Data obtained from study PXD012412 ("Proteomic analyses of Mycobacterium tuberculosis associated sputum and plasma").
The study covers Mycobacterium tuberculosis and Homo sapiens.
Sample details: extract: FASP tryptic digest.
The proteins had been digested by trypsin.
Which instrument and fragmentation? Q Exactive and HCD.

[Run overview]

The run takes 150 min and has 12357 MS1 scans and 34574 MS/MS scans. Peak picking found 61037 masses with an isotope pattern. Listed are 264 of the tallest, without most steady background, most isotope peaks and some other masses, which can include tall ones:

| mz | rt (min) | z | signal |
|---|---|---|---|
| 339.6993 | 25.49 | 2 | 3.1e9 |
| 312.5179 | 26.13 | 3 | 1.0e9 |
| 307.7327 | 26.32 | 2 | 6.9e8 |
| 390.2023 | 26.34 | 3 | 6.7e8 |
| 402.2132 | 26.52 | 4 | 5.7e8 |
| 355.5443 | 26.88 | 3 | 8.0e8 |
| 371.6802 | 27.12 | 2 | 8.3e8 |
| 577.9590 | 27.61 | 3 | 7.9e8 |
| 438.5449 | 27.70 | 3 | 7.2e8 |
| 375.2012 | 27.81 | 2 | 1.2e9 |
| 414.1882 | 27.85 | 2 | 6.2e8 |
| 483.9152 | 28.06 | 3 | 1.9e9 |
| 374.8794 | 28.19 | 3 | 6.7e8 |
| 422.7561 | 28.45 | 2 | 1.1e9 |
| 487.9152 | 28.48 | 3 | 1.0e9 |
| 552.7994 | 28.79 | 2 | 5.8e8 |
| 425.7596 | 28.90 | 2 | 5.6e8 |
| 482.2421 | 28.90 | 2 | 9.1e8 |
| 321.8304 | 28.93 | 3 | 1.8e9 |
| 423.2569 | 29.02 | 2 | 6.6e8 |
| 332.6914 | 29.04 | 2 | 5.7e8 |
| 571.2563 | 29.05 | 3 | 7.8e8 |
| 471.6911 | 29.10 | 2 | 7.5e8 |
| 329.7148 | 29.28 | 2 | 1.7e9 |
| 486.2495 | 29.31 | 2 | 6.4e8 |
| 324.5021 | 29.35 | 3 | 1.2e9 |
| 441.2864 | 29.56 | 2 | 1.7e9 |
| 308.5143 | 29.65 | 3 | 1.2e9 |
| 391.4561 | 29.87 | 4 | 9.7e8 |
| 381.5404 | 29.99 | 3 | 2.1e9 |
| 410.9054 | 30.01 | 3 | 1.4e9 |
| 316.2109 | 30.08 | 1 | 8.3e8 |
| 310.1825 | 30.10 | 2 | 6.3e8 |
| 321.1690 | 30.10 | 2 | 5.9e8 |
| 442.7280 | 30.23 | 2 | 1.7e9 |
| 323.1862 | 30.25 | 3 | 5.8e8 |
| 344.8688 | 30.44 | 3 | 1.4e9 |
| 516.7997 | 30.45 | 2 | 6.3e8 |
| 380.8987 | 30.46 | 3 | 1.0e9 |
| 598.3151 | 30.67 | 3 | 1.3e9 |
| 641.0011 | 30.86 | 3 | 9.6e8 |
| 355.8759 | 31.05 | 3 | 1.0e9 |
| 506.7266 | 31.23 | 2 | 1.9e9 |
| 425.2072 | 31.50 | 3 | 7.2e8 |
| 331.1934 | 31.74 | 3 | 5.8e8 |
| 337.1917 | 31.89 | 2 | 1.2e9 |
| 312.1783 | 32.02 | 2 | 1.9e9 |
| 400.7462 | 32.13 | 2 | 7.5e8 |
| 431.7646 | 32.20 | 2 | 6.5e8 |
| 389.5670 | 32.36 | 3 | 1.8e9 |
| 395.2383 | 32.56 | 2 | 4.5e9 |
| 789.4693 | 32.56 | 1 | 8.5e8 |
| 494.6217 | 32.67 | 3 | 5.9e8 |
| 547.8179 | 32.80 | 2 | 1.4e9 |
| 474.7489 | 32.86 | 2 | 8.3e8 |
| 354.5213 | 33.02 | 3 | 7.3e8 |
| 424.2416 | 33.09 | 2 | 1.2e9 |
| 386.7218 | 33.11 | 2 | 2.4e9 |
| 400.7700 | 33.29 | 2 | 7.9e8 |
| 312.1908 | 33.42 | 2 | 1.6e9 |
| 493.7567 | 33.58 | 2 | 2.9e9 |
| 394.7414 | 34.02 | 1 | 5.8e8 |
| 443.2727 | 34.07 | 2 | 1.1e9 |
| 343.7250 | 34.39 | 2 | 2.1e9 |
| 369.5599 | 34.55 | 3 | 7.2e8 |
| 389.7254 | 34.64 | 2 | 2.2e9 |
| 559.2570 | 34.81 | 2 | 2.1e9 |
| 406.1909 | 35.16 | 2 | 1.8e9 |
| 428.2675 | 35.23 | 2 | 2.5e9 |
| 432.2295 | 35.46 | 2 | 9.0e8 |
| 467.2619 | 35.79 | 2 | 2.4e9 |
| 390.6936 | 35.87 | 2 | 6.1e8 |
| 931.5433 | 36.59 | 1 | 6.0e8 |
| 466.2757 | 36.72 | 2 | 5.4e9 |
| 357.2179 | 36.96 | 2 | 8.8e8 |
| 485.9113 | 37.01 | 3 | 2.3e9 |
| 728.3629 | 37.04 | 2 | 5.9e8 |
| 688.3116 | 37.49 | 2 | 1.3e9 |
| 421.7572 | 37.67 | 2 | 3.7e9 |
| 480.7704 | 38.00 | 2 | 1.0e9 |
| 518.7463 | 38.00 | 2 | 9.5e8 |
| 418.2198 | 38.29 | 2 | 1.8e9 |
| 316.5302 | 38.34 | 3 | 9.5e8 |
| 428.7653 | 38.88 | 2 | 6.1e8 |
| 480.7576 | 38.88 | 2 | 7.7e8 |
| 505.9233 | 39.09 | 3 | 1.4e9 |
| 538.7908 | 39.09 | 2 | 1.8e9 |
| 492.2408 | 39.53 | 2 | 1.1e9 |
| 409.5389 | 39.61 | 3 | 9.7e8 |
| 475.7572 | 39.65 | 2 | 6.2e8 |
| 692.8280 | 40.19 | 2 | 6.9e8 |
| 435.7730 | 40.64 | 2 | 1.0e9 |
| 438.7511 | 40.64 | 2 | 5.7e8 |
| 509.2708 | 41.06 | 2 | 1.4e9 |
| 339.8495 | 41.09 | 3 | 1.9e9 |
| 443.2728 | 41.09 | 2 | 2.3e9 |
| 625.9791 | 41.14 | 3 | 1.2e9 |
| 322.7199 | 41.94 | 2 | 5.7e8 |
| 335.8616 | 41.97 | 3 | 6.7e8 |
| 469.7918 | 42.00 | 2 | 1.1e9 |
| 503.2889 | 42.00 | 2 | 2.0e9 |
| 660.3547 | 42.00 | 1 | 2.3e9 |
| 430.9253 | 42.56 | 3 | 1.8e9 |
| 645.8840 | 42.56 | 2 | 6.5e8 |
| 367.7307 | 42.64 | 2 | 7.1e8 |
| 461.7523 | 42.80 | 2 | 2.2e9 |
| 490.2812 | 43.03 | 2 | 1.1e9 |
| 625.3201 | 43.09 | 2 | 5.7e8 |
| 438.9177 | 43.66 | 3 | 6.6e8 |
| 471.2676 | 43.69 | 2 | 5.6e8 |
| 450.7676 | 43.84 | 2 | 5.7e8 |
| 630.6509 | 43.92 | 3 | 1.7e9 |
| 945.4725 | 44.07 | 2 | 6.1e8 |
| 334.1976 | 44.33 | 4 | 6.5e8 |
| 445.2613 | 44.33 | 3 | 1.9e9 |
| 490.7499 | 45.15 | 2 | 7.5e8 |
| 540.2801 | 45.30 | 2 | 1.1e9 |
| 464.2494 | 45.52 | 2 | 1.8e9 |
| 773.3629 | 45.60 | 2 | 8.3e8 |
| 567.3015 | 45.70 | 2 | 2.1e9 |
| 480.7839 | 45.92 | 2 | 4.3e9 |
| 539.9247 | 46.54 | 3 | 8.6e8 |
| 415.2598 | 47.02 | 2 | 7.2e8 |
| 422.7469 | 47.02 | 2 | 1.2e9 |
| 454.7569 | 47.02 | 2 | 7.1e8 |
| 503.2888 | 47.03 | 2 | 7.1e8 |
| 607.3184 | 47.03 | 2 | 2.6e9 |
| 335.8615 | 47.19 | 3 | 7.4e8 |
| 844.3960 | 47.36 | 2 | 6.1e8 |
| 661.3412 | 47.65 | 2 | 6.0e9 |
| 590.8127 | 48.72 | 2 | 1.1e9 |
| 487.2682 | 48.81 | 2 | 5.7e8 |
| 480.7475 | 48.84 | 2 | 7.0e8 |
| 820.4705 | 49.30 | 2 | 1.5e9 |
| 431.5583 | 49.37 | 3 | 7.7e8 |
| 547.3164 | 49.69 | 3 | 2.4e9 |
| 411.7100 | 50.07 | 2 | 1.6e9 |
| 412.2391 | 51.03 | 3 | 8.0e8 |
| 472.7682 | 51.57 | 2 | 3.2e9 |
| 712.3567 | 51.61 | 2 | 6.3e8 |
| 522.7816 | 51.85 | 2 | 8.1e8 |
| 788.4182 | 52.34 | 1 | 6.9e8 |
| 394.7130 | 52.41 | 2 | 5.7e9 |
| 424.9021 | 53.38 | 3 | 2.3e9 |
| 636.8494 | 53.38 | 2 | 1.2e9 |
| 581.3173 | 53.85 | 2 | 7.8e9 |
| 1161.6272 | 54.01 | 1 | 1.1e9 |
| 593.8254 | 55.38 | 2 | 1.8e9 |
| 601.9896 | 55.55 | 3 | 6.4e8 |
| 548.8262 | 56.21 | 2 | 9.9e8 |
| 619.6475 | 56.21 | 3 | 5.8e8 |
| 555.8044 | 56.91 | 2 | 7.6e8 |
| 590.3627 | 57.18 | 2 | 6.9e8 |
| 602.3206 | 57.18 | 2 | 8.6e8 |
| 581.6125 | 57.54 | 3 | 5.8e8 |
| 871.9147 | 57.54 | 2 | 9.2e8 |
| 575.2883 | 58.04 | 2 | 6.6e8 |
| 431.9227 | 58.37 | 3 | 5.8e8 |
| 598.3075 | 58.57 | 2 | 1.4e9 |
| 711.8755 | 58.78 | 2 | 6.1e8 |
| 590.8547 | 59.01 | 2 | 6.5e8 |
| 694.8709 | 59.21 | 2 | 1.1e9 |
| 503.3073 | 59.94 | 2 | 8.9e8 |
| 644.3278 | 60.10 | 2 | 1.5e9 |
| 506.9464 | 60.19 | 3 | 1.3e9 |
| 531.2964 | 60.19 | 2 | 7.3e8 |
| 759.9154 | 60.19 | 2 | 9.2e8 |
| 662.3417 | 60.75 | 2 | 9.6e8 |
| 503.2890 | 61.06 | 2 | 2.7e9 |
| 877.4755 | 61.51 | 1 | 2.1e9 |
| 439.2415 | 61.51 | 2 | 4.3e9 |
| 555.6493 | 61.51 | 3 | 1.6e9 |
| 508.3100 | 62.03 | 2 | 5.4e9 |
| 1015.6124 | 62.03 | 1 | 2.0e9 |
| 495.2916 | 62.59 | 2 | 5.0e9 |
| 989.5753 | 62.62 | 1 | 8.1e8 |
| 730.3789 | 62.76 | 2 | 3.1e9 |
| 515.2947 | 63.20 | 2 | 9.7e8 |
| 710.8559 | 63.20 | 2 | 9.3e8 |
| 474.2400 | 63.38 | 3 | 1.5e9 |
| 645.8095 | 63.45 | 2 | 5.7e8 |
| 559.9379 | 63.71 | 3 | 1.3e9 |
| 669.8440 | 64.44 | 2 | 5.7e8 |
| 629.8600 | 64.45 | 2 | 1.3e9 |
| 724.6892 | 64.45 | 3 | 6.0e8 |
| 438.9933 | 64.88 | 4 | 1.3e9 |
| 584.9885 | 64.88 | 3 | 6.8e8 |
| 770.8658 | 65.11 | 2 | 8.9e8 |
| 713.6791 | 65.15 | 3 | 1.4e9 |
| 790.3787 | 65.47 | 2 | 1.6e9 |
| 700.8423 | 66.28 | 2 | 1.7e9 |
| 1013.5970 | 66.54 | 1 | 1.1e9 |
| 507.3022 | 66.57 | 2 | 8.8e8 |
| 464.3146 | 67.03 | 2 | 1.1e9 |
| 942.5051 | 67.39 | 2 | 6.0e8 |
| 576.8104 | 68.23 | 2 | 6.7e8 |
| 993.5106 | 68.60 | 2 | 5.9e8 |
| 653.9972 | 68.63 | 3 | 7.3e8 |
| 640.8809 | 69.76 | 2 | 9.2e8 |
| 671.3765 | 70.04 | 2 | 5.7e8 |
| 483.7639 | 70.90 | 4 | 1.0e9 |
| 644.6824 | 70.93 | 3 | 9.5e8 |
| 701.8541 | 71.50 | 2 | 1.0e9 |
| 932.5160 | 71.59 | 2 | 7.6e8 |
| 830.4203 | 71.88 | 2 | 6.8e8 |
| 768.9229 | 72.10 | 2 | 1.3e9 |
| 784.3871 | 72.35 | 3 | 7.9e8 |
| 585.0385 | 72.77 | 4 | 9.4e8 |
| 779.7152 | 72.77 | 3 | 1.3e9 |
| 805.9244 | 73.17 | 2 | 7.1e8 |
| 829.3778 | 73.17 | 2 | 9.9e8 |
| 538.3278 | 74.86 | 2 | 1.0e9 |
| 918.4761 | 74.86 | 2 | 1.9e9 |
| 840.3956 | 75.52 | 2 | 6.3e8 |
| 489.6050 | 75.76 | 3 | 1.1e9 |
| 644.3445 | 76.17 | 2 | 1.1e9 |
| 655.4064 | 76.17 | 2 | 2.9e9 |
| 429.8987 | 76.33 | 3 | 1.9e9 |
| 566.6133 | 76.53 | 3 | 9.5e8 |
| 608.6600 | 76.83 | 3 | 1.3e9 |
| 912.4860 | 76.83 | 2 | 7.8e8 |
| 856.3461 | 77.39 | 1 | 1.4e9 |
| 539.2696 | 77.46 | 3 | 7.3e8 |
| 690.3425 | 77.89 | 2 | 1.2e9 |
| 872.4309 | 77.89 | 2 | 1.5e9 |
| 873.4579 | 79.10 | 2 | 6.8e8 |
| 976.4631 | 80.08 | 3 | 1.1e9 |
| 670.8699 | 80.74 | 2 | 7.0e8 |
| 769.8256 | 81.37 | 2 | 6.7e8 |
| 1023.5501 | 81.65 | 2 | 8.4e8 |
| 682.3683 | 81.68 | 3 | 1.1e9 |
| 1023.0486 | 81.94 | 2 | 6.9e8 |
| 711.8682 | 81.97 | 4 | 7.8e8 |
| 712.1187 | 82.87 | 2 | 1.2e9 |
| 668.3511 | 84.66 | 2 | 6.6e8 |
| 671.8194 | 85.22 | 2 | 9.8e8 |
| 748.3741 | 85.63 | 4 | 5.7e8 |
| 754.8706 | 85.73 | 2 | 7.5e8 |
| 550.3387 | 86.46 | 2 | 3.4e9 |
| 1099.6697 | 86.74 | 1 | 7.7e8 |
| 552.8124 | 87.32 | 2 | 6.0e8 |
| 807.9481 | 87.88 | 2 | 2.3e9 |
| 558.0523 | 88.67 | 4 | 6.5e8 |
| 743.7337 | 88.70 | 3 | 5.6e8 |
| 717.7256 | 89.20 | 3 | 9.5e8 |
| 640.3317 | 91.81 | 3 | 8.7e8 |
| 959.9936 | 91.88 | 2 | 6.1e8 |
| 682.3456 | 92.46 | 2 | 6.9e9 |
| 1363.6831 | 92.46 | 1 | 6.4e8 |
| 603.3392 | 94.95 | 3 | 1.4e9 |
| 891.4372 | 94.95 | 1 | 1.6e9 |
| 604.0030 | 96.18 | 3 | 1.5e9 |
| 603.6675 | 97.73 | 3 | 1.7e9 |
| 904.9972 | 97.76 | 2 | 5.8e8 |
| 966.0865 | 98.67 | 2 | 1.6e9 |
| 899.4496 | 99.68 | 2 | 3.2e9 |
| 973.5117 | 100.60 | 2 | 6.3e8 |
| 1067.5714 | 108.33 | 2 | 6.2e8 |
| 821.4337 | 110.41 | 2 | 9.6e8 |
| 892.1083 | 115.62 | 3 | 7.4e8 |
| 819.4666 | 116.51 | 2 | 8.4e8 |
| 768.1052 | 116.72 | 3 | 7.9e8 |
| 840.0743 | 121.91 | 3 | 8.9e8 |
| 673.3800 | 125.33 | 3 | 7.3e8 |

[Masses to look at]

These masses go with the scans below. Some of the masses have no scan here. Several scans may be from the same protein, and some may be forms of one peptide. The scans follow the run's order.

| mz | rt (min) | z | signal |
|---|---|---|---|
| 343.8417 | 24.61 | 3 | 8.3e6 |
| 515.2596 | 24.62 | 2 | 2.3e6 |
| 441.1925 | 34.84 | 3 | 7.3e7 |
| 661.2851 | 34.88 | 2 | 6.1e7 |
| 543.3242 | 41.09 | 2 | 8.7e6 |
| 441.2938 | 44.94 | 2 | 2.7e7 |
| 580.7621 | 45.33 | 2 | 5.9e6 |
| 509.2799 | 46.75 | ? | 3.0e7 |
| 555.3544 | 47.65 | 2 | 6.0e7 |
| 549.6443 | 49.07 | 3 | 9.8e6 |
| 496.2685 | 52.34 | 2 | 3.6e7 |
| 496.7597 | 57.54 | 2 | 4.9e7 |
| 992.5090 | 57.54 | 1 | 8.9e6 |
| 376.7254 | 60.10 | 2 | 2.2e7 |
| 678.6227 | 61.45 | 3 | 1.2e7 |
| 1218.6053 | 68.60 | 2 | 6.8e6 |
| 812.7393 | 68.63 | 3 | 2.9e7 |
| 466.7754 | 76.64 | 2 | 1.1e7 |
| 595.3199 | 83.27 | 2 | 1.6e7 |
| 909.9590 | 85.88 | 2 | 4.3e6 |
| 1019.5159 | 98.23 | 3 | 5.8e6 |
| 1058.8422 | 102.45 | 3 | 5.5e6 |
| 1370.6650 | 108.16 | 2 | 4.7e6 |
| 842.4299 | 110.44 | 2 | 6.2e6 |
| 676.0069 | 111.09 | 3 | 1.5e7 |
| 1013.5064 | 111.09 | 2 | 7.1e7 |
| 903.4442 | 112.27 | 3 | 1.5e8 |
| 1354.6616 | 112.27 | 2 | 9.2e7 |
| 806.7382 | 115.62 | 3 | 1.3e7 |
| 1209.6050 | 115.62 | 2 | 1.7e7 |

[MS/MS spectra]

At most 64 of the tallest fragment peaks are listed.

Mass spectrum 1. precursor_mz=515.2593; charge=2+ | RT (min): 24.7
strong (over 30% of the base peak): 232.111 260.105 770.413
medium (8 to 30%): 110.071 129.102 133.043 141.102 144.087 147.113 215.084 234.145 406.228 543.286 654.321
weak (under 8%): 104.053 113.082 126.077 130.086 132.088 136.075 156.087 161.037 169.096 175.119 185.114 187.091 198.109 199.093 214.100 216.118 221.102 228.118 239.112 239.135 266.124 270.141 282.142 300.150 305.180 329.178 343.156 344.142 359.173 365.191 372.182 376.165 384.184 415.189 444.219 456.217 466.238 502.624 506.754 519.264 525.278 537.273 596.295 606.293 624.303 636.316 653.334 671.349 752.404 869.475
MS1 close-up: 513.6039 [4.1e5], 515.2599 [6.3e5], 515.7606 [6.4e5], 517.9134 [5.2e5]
Call: C[Carbamidomethyl]VVQHTASK
Est. probability: 99%
Not ruled out: -
Peaks accounted for: 110.071 H immonium | 129.102 y1-H2O | 130.086 y1-NH3 | 133.043 a1 | 147.113 y1 | 221.102 int. HT-H2O | 232.111 a2 | 234.145 y2 | 239.112 int. HT | 260.105 b2 | 266.124 int. QH | 305.180 y3 | 359.173 b3 | 365.191 int. VQH | 406.228 y4 | 466.238 int. VQHT | 525.278 y5-H2O | 543.286 y5 | 653.334 y6-H2O | 654.321 y6-NH3 | 671.349 y6 | 752.404 y7-H2O | 770.413 y7 | 869.475 y8

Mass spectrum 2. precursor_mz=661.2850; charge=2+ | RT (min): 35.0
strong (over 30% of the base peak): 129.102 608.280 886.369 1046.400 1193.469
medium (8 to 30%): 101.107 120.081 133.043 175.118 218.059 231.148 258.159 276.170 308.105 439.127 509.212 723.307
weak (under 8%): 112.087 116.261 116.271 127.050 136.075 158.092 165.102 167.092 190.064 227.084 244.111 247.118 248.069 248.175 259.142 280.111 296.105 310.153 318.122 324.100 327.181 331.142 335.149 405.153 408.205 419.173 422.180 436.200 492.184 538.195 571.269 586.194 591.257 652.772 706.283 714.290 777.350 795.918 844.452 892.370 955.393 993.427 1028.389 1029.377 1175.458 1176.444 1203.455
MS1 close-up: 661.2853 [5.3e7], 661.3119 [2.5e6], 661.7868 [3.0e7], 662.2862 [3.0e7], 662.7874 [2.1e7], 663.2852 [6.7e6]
Call: KFC[Carbamidomethyl]YDVSSC[Carbamidomethyl]R
Est. probability: 99%
Not ruled out: -
Peaks accounted for: 101.107 a1 | 112.087 R-NH3 immonium | 120.081 F immonium | 133.043 C(cam) immonium | 136.075 Y immonium | 158.092 y1-NH3 | 175.118 y1 | 248.069 int. SC[Carbamidomethyl] | 248.175 a2 | 258.159 b2-H2O | 259.142 b2-NH3 | 276.170 b2 | 280.111 int. FC[Carbamidomethyl]-CO | 296.105 int. C[Carbamidomethyl]Y-CO | 308.105 int. FC[Carbamidomethyl] | 318.122 y2-NH3 | 324.100 int. C[Carbamidomethyl]Y | 335.149 y2 | 405.153 y3-NH3 | 408.205 a3 | 419.173 b3-NH3 | 422.180 y3 | 436.200 b3 | 439.127 int. C[Carbamidomethyl]YD | 492.184 y4-NH3 | 509.212 y4 | 538.195 int. C[Carbamidomethyl]YDV | 586.194 int. FC[Carbamidomethyl]YD | 591.257 y5-NH3 | 608.280 y5 | 652.772 p-NH3++ | 706.283 y6-NH3 | 714.290 b5 | 723.307 y6 | 886.369 y7 | 1028.389 y8-H2O | 1029.377 y8-NH3 | 1046.400 y8 | 1175.458 y9-H2O | 1176.444 y9-NH3 | 1193.469 y9

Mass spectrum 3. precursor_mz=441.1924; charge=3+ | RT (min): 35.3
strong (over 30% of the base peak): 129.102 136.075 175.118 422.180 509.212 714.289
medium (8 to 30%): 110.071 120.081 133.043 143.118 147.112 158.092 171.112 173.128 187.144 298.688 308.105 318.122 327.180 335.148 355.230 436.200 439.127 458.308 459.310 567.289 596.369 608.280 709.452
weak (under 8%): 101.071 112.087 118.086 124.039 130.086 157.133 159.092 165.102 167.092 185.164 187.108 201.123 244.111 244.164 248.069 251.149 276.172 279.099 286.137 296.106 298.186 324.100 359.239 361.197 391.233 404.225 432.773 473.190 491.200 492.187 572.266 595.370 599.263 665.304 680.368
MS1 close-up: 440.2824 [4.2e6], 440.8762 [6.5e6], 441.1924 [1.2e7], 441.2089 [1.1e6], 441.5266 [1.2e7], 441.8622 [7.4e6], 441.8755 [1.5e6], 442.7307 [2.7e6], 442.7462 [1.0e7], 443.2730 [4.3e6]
Same neutral mass as scan 2, in a different charge state and at about the same time. The peaks in common include scan 2's b2, b3, b5, y1, y2, y3, y4 and y5.
Call: KFC[Carbamidomethyl]YDVSSC[Carbamidomethyl]R
Est. probability: 99%
Not ruled out: -
Peaks accounted for: 112.087 R-NH3 immonium | 120.081 F immonium | 133.043 C(cam) immonium | 136.075 Y immonium | 158.092 y1-NH3 | 175.118 y1 | 187.108 int. VS | 248.069 int. SC[Carbamidomethyl] | 276.172 b2 | 279.099 int. YD | 296.106 int. C[Carbamidomethyl]Y-CO | 308.105 int. FC[Carbamidomethyl] | 318.122 y2-NH3 | 324.100 int. C[Carbamidomethyl]Y | 335.148 y2 | 422.180 y3 | 436.200 b3 | 439.127 int. C[Carbamidomethyl]YD | 491.200 y4-H2O | 492.187 y4-NH3 | 509.212 y4 | 599.263 b4 | 608.280 y5 | 714.289 b5

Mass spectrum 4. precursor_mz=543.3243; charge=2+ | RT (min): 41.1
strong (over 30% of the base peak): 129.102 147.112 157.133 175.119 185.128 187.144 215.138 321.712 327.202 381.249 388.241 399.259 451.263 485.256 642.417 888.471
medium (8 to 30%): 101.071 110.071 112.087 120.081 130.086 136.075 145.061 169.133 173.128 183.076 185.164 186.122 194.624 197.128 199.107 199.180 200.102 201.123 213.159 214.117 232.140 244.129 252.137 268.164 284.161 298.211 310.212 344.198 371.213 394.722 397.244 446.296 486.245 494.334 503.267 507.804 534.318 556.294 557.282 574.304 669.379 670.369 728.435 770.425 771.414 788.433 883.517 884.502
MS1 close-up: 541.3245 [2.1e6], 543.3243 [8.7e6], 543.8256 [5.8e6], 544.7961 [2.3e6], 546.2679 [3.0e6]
Call: ALLTLADGRR
Est. probability: 99%
Not ruled out: -
Peaks accounted for: 112.087 R-NH3 immonium | 157.133 a2 | 175.119 y1 | 185.128 b2 | 187.144 int. LT-CO | 197.128 int. LT-H2O | 215.138 int. LT | 298.211 b3 | 344.198 y6++ | 371.213 y3-NH3 | 381.249 b4-H2O | 388.241 y3 | 394.722 y7++ | 399.259 b4 | 451.263 y8++ | 485.256 y4-H2O | 486.245 y4-NH3 | 494.334 b5-H2O | 503.267 y4 | 507.804 y9++ | 534.318 p-H2O++ | 556.294 y5-H2O | 557.282 y5-NH3 | 574.304 y5 | 669.379 y6-H2O | 770.425 y7-H2O | 771.414 y7-NH3 | 788.433 y7

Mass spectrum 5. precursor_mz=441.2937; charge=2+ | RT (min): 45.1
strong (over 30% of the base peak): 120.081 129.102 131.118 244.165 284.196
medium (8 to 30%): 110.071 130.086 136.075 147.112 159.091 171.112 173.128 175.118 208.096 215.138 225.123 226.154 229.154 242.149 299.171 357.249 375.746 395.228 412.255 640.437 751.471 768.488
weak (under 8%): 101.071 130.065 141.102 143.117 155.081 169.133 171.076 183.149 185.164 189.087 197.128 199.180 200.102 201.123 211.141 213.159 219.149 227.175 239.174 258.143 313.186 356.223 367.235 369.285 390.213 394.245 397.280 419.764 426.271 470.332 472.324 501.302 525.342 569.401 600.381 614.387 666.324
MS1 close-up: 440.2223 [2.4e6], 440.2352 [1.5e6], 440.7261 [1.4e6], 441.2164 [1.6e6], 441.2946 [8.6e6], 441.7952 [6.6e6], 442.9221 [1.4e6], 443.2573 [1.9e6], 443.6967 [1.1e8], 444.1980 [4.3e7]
Call: LAGIAVLPK
Est. probability: 90%
Not ruled out: LAGAIVLPK (5%)
These differ by one swap of neighbours.
Peaks accounted for, assuming the first: 129.102 y1-H2O | 130.086 y1-NH3 | 147.112 y1 | 226.154 y2-H2O | 242.149 b3 | 244.165 y2 | 284.196 int. IAV | 313.186 int. AGIA | 357.249 y3 | 397.280 int. IAVL | 426.271 b5 | 525.342 b6 | 640.437 y6 | 751.471 y8-NH3

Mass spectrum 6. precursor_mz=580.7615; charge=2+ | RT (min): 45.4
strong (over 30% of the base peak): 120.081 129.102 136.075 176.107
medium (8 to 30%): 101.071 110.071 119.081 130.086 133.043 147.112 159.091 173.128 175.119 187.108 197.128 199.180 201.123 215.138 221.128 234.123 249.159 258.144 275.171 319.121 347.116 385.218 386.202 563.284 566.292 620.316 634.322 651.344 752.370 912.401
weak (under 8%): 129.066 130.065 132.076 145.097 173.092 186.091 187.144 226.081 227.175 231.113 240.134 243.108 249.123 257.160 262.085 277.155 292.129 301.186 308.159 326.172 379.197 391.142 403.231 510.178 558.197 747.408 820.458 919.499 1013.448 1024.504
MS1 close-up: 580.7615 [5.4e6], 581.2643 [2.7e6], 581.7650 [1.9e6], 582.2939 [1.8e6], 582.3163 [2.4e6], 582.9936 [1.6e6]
Call: NM[Oxidation]FWYQQK
Est. probability: 99%
Not ruled out: -
Peaks accounted for: 101.071 Q immonium | 120.081 F immonium | 129.102 y1-H2O | 130.086 y1-NH3 | 136.075 Y immonium | 147.112 y1 | 159.091 W immonium | 257.160 y2-H2O | 258.144 y2-NH3 | 262.085 b2 | 275.171 y2 | 385.218 y3-H2O | 386.202 y3-NH3 | 391.142 b3-H2O | 403.231 y3 | 566.292 y4 | 752.370 y5

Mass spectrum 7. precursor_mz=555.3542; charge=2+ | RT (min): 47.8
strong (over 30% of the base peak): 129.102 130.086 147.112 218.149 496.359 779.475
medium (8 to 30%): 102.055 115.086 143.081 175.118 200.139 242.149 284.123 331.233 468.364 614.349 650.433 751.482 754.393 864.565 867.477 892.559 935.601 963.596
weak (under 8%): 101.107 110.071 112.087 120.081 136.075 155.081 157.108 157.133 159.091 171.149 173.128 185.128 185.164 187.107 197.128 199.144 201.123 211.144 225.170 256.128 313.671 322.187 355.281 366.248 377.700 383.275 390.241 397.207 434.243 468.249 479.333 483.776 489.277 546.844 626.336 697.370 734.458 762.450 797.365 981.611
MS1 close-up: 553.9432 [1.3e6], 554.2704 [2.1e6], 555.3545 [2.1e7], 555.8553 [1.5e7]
Call: RLLLPGELAK
Est. probability: 99%
Not ruled out: -
Peaks accounted for: 101.107 K immonium | 102.055 E immonium | 112.087 R-NH3 immonium | 129.102 y1-H2O | 130.086 y1-NH3 | 147.112 y1 | 155.081 int. PG | 157.133 int. LA-CO | 185.128 int. LA | 200.139 y2-H2O | 201.123 y2-NH3 | 211.144 int. LP | 218.149 y2 | 284.123 int. PGE | 331.233 y3 | 355.281 a3 | 366.248 b3-NH3 | 383.275 b3 | 390.241 b7++ | 397.207 int. LPGE | 468.364 a4 | 479.333 b4-NH3 | 496.359 b4 | 546.844 p-NH3++ | 614.349 y6 | 650.433 b6 | 751.482 a7 | 762.450 b7-NH3 | 779.475 b7 | 864.565 a8 | 892.559 b8 | 935.601 a9 | 963.596 b9

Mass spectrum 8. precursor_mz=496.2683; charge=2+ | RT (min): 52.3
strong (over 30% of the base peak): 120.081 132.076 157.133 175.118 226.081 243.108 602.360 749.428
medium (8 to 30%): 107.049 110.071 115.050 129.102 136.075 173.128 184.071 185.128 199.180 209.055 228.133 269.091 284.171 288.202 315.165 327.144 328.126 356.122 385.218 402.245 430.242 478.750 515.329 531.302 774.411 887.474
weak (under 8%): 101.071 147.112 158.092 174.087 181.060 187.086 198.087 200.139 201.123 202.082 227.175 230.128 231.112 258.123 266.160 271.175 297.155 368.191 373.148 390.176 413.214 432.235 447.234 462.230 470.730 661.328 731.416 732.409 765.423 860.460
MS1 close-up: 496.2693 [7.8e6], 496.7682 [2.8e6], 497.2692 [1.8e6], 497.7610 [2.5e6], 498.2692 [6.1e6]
Call: NQFSLNLR
Est. probability: 99%
Not ruled out: -
Peaks accounted for: 101.071 Q immonium | 120.081 F immonium | 158.092 y1-NH3 | 173.128 int. SL-CO | 175.118 y1 | 200.139 int. LN-CO | 201.123 int. SL | 226.081 b2-NH3 | 228.133 int. LN | 243.108 b2 | 271.175 y2-NH3 | 288.202 y2 | 297.155 int. SLN-H2O | 315.165 int. SLN | 373.148 b3-NH3 | 385.218 y3-NH3 | 390.176 b3 | 402.245 y3 | 430.242 y7-H2O++ | 462.230 int. FSLN | 515.329 y4 | 602.360 y5 | 731.416 y6-H2O | 749.428 y6 | 860.460 y7-NH3

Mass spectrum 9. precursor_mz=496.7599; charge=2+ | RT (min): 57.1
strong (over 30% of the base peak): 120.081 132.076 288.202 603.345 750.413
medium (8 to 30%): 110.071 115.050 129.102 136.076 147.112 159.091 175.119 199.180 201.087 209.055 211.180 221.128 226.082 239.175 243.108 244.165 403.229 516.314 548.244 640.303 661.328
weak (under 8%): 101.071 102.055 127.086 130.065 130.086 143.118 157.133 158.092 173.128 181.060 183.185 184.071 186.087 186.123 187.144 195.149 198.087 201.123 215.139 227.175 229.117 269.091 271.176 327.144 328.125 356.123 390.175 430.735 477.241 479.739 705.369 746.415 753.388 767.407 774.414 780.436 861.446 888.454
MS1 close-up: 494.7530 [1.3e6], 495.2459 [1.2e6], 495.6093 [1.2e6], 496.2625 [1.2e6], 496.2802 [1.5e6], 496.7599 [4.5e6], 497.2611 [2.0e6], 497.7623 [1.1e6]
Against scan 8, this peptide measures about 0.98 Da heavier. Recurring here: scan 8's b2, b3, y1 and y2. Shifted by that mass: that scan's y3 to 403.229, y4 to 516.314, y5 to 603.345, y6 to 750.413.
Call: NQFSLN[Deamidated]LR
Est. probability: 99%
Not ruled out: -
Peaks accounted for: 101.071 Q immonium | 120.081 F immonium | 158.092 y1-NH3 | 173.128 int. SL-CO | 175.119 y1 | 201.123 int. SL | 226.082 b2-NH3 | 229.117 int. LN[Deamidated] | 243.108 b2 | 271.176 y2-NH3 | 288.202 y2 | 390.175 b3 | 403.229 y3 | 430.735 y7-H2O++ | 516.314 y4 | 603.345 y5 | 750.413 y6 | 861.446 y7-NH3

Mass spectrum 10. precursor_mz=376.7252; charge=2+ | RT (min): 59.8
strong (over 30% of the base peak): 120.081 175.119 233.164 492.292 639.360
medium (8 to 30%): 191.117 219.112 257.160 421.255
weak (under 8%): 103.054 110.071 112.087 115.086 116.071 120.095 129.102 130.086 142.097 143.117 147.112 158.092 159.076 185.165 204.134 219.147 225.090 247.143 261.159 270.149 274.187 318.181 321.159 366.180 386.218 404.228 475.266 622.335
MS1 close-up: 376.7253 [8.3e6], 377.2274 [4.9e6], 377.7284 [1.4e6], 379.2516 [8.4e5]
Call: LLH[Carbamidomethyl]AGGK
Est. probability: 70%
Not ruled out: -
Peaks accounted for: 110.071 H immonium | 129.102 y1-H2O | 130.086 y1-NH3 | 147.112 y1 | 204.134 y2 | 421.255 b3 | 492.292 b4 | 622.335 y6-NH3 | 639.360 y6

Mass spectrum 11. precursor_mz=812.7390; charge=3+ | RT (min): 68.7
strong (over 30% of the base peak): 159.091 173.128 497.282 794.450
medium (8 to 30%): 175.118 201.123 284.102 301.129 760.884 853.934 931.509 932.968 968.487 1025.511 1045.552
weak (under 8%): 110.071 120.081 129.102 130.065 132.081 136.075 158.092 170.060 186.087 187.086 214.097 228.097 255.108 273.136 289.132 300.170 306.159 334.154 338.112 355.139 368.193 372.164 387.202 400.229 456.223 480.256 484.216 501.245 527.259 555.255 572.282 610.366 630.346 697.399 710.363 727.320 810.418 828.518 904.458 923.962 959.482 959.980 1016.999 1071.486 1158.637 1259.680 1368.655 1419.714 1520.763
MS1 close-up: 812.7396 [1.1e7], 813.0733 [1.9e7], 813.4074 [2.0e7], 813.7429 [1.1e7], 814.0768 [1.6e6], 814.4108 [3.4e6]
Call: SLWNAGTSVTC[Carbamidomethyl]TLNHPSLPPQR
Est. probability: 99%
Not ruled out: -
Peaks accounted for: 110.071 H immonium | 158.092 y1-NH3 | 159.091 W immonium | 173.128 a2 | 175.118 y1 | 186.087 int. NA | 201.123 b2 | 273.136 int. WN-CO | 300.170 int. LW | 301.129 int. WN | 372.164 int. WNA | 387.202 b3 | 400.229 y3 | 480.256 y4-NH3 | 484.216 b4-NH3 | 497.282 y4 | 501.245 b4 | 555.255 b5-NH3 | 572.282 b5 | 610.366 y5 | 630.346 y11++ | 697.399 y6 | 710.363 y12++ | 760.884 y13++ | 794.450 y7 | 810.418 y14++ | 853.934 y15++ | 904.458 y16++ | 923.962 y17-H2O++ | 931.509 y8 | 932.968 y17++ | 959.482 y18-H2O++ | 959.980 y18-NH3++ | 968.487 y18++ | 1016.999 y19-NH3++ | 1025.511 y19++ | 1045.552 y9 | 1158.637 y10 | 1259.680 y11 | 1419.714 y12 | 1520.763 y13

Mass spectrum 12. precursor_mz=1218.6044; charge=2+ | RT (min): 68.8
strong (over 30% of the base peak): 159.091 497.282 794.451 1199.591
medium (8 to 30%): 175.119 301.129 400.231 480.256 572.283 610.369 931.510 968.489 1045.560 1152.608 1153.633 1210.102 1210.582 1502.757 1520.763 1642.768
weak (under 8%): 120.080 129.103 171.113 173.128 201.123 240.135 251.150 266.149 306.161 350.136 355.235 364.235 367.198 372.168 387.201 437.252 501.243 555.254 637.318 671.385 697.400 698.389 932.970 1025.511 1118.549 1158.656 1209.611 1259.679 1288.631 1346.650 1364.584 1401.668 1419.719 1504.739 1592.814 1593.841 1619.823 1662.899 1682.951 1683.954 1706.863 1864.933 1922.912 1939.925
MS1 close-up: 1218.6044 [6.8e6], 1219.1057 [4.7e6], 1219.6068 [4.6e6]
Same neutral mass as scan 11, at another charge and at about the same time. The peaks in common include scan 11's y8, y9, y11, y12, y13, y17++, y18++ and y19++.
Call: SLWNAGTSVTC[Carbamidomethyl]TLNHPSLPPQR
Est. probability: 99%
Not ruled out: -
Peaks accounted for: 159.091 W immonium | 173.128 a2 | 175.119 y1 | 201.123 b2 | 301.129 int. WN | 372.168 int. WNA | 387.201 b3 | 400.231 y3 | 480.256 y4-NH3 | 497.282 y4 | 501.243 b4 | 555.254 b5-NH3 | 572.283 b5 | 610.369 y5 | 697.400 y6 | 794.451 y7 | 931.510 y8 | 932.970 y17++ | 968.489 y18++ | 1025.511 y19++ | 1045.560 y9 | 1118.549 y20++ | 1209.611 p-H2O++ | 1210.102 p-NH3++ | 1259.679 y11 | 1419.719 y12 | 1502.757 y13-H2O | 1520.763 y13 | 1619.823 y14 | 1642.768 b15 | 1706.863 y15 | 1864.933 y17 | 1922.912 b18-NH3 | 1939.925 b18

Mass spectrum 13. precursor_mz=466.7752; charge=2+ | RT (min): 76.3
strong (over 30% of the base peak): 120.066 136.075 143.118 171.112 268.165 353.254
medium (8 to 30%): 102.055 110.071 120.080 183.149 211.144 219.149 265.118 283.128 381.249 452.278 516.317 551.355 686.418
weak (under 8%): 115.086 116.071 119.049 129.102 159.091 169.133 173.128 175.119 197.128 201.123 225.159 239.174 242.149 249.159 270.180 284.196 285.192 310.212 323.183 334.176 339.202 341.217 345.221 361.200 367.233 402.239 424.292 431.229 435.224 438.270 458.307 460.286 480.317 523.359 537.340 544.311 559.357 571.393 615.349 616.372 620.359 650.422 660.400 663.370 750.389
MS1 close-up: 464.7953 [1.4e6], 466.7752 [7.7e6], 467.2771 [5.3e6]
Call: AVVPLGLYT
Est. probability: 99%
Not ruled out: -
Peaks accounted for: 102.055 y1-H2O | 120.066 y1 | 136.075 Y immonium | 143.118 a2 | 169.133 int. VP-CO | 171.112 b2 | 183.149 int. PL-CO | 197.128 int. VP | 211.144 int. PL | 265.118 y2-H2O | 268.165 int. PLG | 270.180 b3 | 283.128 y2 | 284.196 int. LGL | 310.212 int. VPL | 334.176 int. GLY | 367.233 b4 | 381.249 int. PLGL | 435.224 y4-H2O | 480.317 b5 | 537.340 b6 | 544.311 int. PLGLY | 650.422 b7 | 663.370 y6

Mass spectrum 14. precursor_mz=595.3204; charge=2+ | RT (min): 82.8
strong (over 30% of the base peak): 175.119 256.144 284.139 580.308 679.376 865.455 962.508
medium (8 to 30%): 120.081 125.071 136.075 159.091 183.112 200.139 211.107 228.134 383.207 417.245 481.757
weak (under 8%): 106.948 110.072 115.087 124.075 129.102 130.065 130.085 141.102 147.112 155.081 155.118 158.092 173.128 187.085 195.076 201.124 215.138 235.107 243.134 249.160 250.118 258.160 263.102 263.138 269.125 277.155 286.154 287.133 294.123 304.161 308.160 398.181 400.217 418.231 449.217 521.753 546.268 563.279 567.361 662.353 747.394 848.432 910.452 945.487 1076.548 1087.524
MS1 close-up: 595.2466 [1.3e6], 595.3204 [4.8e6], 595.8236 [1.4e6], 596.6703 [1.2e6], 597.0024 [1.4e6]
Call: INPWVYLER
Est. probability: 99%
Not ruled out: -
Peaks accounted for: 136.075 Y immonium | 158.092 y1-NH3 | 159.091 W immonium | 175.119 y1 | 200.139 a2 | 211.107 b2-NH3 | 215.138 int. LE-CO | 228.134 b2 | 243.134 int. LE | 249.160 int. YL-CO | 256.144 int. PW-CO | 263.138 int. VY | 277.155 int. YL | 284.139 int. PW | 286.154 y2-H2O | 287.133 y2-NH3 | 304.161 y2 | 308.160 b3-NH3 | 383.207 int. PWV | 398.181 int. NPW | 400.217 y3-NH3 | 417.245 y3 | 449.217 int. WVY | 481.757 y7++ | 546.268 int. PWVY | 563.279 y4-NH3 | 580.308 y4 | 662.353 y5-NH3 | 679.376 y5 | 848.432 y6-NH3 | 865.455 y6 | 945.487 y7-NH3 | 962.508 y7 | 1076.548 y8

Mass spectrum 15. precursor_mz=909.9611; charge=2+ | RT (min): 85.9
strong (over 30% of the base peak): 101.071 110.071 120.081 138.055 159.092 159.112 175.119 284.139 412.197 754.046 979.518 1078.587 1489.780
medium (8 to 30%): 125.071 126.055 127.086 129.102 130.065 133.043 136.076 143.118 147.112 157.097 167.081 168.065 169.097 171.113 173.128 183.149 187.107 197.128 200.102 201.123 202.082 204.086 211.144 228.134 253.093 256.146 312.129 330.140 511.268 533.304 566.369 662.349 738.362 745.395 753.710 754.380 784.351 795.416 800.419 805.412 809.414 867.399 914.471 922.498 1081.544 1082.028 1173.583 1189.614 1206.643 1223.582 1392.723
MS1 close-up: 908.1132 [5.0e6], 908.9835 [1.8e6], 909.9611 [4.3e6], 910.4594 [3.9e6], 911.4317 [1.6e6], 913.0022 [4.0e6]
Call: NSQPWQVGLFEGTSLR
Est. probability: 99%
Not ruled out: -
Peaks accounted for: 101.071 Q immonium | 120.081 F immonium | 159.092 W immonium | 175.119 y1 | 202.082 b2 | 312.129 b3-H2O | 330.140 b3 | 412.197 int. QPW | 511.268 int. PWQV | 533.304 y5 | 662.349 y6 | 745.395 y13++ | 800.419 y14-H2O++ | 809.414 y7 | 922.498 y8 | 979.518 y9 | 1078.587 y10 | 1189.614 y11-NH3 | 1206.643 y11 | 1392.723 y12 | 1489.780 y13

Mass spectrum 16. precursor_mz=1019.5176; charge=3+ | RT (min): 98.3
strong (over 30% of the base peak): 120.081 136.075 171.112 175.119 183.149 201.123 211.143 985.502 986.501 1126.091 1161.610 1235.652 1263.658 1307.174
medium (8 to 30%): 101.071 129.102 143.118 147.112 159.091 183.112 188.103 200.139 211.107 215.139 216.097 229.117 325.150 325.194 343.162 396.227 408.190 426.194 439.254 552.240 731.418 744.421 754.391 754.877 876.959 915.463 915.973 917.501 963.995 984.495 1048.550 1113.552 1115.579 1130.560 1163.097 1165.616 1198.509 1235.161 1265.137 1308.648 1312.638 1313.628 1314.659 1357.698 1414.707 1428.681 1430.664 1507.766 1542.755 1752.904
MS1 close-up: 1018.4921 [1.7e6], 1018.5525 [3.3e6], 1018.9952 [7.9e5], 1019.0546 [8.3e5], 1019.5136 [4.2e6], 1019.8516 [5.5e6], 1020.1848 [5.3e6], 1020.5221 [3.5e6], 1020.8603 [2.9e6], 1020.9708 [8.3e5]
Call: EVNTSGFAPARPPPQPGSTTFWAWSVLR
Est. probability: 99%
Not ruled out: -
Peaks accounted for: 101.071 Q immonium | 120.081 F immonium | 159.091 W immonium | 175.119 y1 | 188.103 int. NT-CO | 201.123 a2 | 211.107 b2-H2O | 216.097 int. NT | 229.117 b2 | 325.150 b3-H2O | 343.162 b3 | 426.194 b4-H2O | 731.418 y6 | 754.391 y13++ | 915.463 y16++ | 915.973 y16++ M+1 | 917.501 y7 | 963.995 y17++ | 1126.091 y20++ | 1130.560 b11 | 1161.610 y21++ | 1165.616 y9 | 1235.161 y22++ | 1235.652 y22++ M+1 | 1263.658 y23++ | 1307.174 y24++ | 1357.698 y25++ | 1414.707 y26++ | 1507.766 y13

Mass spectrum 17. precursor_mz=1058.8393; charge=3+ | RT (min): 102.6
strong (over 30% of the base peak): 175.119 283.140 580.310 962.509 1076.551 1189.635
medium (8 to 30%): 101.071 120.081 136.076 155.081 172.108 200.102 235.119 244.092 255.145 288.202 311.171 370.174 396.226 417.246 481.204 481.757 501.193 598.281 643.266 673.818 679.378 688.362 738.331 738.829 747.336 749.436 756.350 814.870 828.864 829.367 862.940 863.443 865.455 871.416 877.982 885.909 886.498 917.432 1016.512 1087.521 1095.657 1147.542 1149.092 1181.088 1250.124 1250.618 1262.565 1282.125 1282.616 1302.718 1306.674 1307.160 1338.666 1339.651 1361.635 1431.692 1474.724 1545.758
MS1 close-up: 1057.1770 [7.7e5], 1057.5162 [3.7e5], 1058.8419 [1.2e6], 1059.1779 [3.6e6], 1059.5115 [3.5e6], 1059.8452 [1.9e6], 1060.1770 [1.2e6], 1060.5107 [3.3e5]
Compared with scan 14, the neutral mass is about 1984.87 Da heavier. Shared peaks include that scan's y1, y3, y4, y5, y6, y7, y7++ and y8.
Call: ESPGQLSDYRVENSM[Oxidation]YIINPWVYLER
Est. probability: 98%
Not ruled out: -
Peaks accounted for: 101.071 Q immonium | 136.076 Y immonium | 155.081 int. PG | 175.119 y1 | 244.092 int. EN | 283.140 int. PGQ | 370.174 int. SPGQ | 396.226 int. PGQL | 417.246 y3 | 481.204 b5-H2O | 481.757 y7++ | 580.310 y4 | 598.281 int. PGQLSD | 679.378 y5 | 865.455 y6 | 962.509 y7 | 1076.551 y8 | 1149.092 y18-CH4SO++ | 1181.088 y18++ | 1189.635 y9 | 1250.124 y20-CH4SO++ | 1250.618 y20-CH4SO++ M+1 | 1282.125 y20++ | 1282.616 y20++ M+1 | 1302.718 y10 | 1338.666 y21++ | 1361.635 b12

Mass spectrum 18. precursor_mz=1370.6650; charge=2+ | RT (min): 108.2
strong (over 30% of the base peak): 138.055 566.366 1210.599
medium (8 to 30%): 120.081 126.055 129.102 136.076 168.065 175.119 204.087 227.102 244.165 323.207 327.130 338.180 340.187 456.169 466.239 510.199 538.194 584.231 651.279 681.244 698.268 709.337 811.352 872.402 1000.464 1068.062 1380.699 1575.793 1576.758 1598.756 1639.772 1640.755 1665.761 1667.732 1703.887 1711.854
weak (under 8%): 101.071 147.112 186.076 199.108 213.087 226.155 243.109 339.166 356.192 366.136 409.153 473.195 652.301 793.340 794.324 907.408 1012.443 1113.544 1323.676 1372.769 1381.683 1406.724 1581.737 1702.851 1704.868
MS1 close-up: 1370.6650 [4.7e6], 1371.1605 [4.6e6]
Call: FAPDNEQNILW[Dioxidation]GLPLQYGWQYR
Est. probability: 90%
Not ruled out: -
Peaks accounted for: 101.071 Q immonium | 120.081 F immonium | 136.076 Y immonium | 175.119 y1 | 327.130 int. PDN | 338.180 y2 | 356.192 int. QNI | 456.169 int. PDNE | 466.239 y3 | 584.231 int. PDNEQ | 698.268 int. PDNEQN | 709.337 y5 | 872.402 y6 | 1000.464 y7 | 1012.443 b9-NH3 | 1113.544 y8 | 1210.599 y9 | 1323.676 y10 | 1380.699 y11 | 1581.737 y12-NH3 | 1598.756 y12 | 1711.854 y13

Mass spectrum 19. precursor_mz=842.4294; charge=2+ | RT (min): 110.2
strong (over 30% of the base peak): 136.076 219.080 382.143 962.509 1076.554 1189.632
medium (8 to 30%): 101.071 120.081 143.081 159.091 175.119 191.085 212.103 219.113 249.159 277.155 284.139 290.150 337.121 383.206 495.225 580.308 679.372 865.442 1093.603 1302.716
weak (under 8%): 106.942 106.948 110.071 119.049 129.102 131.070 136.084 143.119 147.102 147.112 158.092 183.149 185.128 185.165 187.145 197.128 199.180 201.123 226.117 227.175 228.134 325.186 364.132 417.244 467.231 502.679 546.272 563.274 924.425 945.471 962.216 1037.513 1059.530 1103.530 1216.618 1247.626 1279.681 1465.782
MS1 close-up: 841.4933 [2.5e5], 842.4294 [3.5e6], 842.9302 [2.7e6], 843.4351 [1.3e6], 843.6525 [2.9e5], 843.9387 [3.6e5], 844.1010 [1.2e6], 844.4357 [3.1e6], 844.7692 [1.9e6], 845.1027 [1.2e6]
Relative to scan 14, this peptide measures about 494.22 Da heavier. Shared peaks include scan 14's y1, y3, y4, y5, y7 and y8.
Call: SMYIINPWVYLER
Est. probability: 99%
Not ruled out: -
Peaks accounted for: 136.076 Y immonium | 158.092 y1-NH3 | 159.091 W immonium | 175.119 y1 | 191.085 a2 | 199.180 int. II-CO | 212.103 int. NP | 219.080 b2 | 227.175 int. II | 228.134 int. IN | 249.159 int. YI-CO | 277.155 int. YI | 284.139 int. PW | 325.186 int. INP | 364.132 b3-H2O | 382.143 b3 | 383.206 int. PWV | 417.244 y3 | 467.231 a4 | 495.225 b4 | 546.272 int. PWVY | 580.308 y4 | 679.372 y5 | 962.509 y7 | 1059.530 y8-NH3 | 1076.554 y8 | 1189.632 y9 | 1302.716 y10 | 1465.782 y11

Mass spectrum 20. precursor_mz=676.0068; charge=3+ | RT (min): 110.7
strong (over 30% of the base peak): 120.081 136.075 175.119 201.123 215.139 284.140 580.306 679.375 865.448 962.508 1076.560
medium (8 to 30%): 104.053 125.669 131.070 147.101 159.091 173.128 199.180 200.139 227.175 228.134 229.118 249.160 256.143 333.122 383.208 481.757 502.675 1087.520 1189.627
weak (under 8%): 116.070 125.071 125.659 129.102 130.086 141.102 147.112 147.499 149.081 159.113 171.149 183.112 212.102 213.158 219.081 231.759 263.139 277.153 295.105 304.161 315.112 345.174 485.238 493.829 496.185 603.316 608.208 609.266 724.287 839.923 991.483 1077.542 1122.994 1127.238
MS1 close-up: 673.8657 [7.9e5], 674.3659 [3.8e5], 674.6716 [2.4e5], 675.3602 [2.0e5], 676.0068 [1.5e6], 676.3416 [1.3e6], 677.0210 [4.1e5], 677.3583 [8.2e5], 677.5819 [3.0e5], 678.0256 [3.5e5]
Relative to scan 19, the neutral mass is about 342.15 Da heavier. Shared peaks include scan 19's y1, y4, y5, y7, y8 and y9. Shifted by that mass: that scan's b3 to 724.287 (b6 here).
Call: VENSMYIINPWVYLER
Est. probability: 99%
Not ruled out: -
Peaks accounted for: 104.053 M immonium | 136.075 Y immonium | 159.091 W immonium | 175.119 y1 | 199.180 int. II-CO | 200.139 int. IN-CO | 201.123 a2 | 212.102 int. NP | 219.081 int. SM | 227.175 int. II | 228.134 int. IN | 229.118 b2 | 249.160 int. YI-CO | 256.143 int. PW-CO | 263.139 int. VY | 277.153 int. YI | 284.140 int. PW | 304.161 y2 | 315.112 int. NSM-H2O | 333.122 int. NSM | 383.208 int. PWV | 481.757 y7++ | 496.185 int. NSMY | 580.306 y4 | 679.375 y5 | 724.287 b6 | 865.448 y6 | 962.508 y7 | 1076.560 y8 | 1189.627 y9

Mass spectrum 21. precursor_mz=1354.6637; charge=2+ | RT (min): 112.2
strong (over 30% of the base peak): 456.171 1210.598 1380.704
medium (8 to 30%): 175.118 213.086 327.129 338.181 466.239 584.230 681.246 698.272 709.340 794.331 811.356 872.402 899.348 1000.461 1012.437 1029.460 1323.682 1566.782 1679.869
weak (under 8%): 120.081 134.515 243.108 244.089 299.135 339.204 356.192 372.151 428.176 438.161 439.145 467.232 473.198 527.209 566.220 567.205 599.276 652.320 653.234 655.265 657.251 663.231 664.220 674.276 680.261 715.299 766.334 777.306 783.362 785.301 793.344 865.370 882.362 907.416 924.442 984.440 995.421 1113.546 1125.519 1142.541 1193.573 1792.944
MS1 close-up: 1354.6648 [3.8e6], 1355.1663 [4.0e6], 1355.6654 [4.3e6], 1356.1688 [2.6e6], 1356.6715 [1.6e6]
Relative to scan 18, this peptide measures about 32.00 Da lighter. Shared peaks include scan 18's y3, y5, y6, y7, y8, y9, y10 and y11. Moved by the same mass: that scan's y12 to 1566.782, y13 to 1679.869.
Call: FAPDNEQNILWGLPLQYGWQYR
Est. probability: 99%
Not ruled out: -
Peaks accounted for: 120.081 F immonium | 175.118 y1 | 213.086 int. PD | 243.108 int. QN | 327.129 int. PDN | 338.181 y2 | 339.204 int. PLQ | 356.192 int. QNI | 372.151 int. NEQ | 456.171 int. PDNE | 466.239 y3 | 584.230 int. PDNEQ | 652.320 y4 | 657.251 b6-NH3 | 674.276 b6 | 698.272 int. PDNEQN | 709.340 y5 | 785.301 b7-NH3 | 872.402 y6 | 899.348 b8-NH3 | 1000.461 y7 | 1012.437 b9-NH3 | 1029.460 b9 | 1113.546 y8 | 1125.519 b10-NH3 | 1142.541 b10 | 1193.573 y9-NH3 | 1210.598 y9 | 1323.682 y10 | 1380.704 y11 | 1566.782 y12 | 1679.869 y13 | 1792.944 y14

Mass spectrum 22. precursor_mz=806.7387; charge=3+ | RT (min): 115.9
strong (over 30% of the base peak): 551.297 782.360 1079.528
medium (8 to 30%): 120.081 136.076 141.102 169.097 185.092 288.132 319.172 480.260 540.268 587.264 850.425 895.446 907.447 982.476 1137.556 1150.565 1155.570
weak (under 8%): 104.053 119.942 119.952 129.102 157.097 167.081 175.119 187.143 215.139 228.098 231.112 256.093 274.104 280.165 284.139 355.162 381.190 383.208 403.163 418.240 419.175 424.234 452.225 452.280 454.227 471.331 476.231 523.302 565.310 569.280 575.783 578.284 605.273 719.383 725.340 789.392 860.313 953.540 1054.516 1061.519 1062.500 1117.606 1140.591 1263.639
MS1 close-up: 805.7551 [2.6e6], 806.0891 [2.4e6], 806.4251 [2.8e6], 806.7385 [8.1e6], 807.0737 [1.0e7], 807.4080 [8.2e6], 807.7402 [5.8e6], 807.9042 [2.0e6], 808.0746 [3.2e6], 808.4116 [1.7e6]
Call: APPWVPAMGFTLAPSLGC[Carbamidomethyl]FVGSR
Est. probability: 98%
Not ruled out: -
Peaks accounted for: 104.053 M immonium | 120.081 F immonium | 129.102 int. VG-CO | 141.102 a2 | 157.097 int. VG | 167.081 int. PS-H2O | 169.097 b2 | 175.119 y1 | 185.092 int. PS | 187.143 int. TL-CO | 215.139 int. TL | 284.139 int. PW | 319.172 y3 | 381.190 int. PPW | 383.208 int. PWV | 418.240 y4 | 424.234 a4 | 452.225 b4 | 480.260 int. PPWV | 523.302 a5 | 540.268 y10++ | 551.297 b5 | 565.310 y5 | 575.783 y11++ | 605.273 int. PAMGFT | 719.383 b7 | 725.340 y6 | 782.360 y7 | 850.425 b8 | 895.446 y8 | 907.447 b9 | 982.476 y9 | 1054.516 b10 | 1061.519 y10-H2O | 1062.500 y10-NH3 | 1079.528 y10 | 1137.556 b11-H2O | 1150.565 y11 | 1155.570 b11 | 1263.639 y12

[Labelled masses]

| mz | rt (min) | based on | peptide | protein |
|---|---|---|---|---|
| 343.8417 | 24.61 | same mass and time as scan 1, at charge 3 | C[Carbamidomethyl]VVQHTASK | Immunoglobulin delta heavy chain (P0DOX3) (or a close relative) |
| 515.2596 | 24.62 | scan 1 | C[Carbamidomethyl]VVQHTASK | Immunoglobulin delta heavy chain (P0DOX3) (or a close relative) |
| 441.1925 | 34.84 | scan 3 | KFC[Carbamidomethyl]YDVSSC[Carbamidomethyl]R | LEG1 |
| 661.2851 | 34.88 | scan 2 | KFC[Carbamidomethyl]YDVSSC[Carbamidomethyl]R | LEG1 |
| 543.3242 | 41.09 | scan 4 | ALLTLADGRR | ANXA3 |
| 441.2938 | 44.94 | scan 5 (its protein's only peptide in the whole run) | LAGIAVLPK | GmrSD restriction endonucleases C-terminal domain-containing protein (A0A2I7WB65) (rests on one peptide) |
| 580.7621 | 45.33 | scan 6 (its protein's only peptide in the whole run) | NM[Oxidation]FWYQQK | IGLV11-55 (rests on one peptide) |
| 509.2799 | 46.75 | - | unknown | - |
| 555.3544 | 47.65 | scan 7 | RLLLPGELAK | H2BC5 (or a close relative) |
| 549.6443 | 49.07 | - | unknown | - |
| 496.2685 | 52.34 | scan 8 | NQFSLNLR | Immunoglobulin delta heavy chain (P0DOX3) |
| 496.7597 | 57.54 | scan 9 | NQFSLN[Deamidated]LR | Immunoglobulin delta heavy chain (P0DOX3) |
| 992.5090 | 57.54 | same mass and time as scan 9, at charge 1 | NQFSLN[Deamidated]LR | Immunoglobulin delta heavy chain (P0DOX3) |
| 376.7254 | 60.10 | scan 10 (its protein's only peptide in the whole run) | LLH[Carbamidomethyl]AGGK (uncertain) | Rv2250A, if the peptide is right (rests on one peptide) |
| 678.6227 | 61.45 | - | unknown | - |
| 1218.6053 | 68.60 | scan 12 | SLWNAGTSVTC[Carbamidomethyl]TLNHPSLPPQR | Immunoglobulin delta heavy chain (P0DOX3) (or a close relative) |
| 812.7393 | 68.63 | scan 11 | SLWNAGTSVTC[Carbamidomethyl]TLNHPSLPPQR | Immunoglobulin delta heavy chain (P0DOX3) (or a close relative) |
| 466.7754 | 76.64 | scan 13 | AVVPLGLYT | TSPO |
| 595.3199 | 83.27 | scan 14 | INPWVYLER | LEG1 |
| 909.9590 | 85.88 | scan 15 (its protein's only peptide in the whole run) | NSQPWQVGLFEGTSLR | KLK12 (rests on one peptide) |
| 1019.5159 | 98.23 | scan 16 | EVNTSGFAPARPPPQPGSTTFWAWSVLR | Immunoglobulin delta heavy chain (P0DOX3) |
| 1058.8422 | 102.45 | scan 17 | ESPGQLSDYRVENSM[Oxidation]YIINPWVYLER | LEG1 |
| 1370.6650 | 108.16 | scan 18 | FAPDNEQNILW[Dioxidation]GLPLQYGWQYR | LEG1 |
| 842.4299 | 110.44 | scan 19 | SMYIINPWVYLER | LEG1 |
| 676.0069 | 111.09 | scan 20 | VENSMYIINPWVYLER | LEG1 |
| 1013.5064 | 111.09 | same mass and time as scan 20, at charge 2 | VENSMYIINPWVYLER | LEG1 |
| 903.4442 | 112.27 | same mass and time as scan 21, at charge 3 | FAPDNEQNILWGLPLQYGWQYR | LEG1 |
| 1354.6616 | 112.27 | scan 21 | FAPDNEQNILWGLPLQYGWQYR | LEG1 |
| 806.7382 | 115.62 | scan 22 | APPWVPAMGFTLAPSLGC[Carbamidomethyl]FVGSR | TSPO |
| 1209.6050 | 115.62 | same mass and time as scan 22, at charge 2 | APPWVPAMGFTLAPSLGC[Carbamidomethyl]FVGSR | TSPO |

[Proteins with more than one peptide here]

- Scans 1, 8, 9, 11, 12 and 16: 4 peptides of Immunoglobulin delta heavy chain (P0DOX3). These scans cover residues 78-85, 213-221, 368-389 and 443-470 of its 512 residues. 2 of the peptides could also come from a close relative.
- Scans 2, 3, 14, 17, 18, 19, 20 and 21: 6 peptides of Protein LEG1 homolog (LEG1, Q6P5S2). These scans cover residues 35-60, 78-99 and 167-176 of its 330 residues.
- Scans 13 and 22: 2 peptides of Translocator protein (TSPO, P30536). These scans cover residues 2-24 and 78-86 of its 169 residues.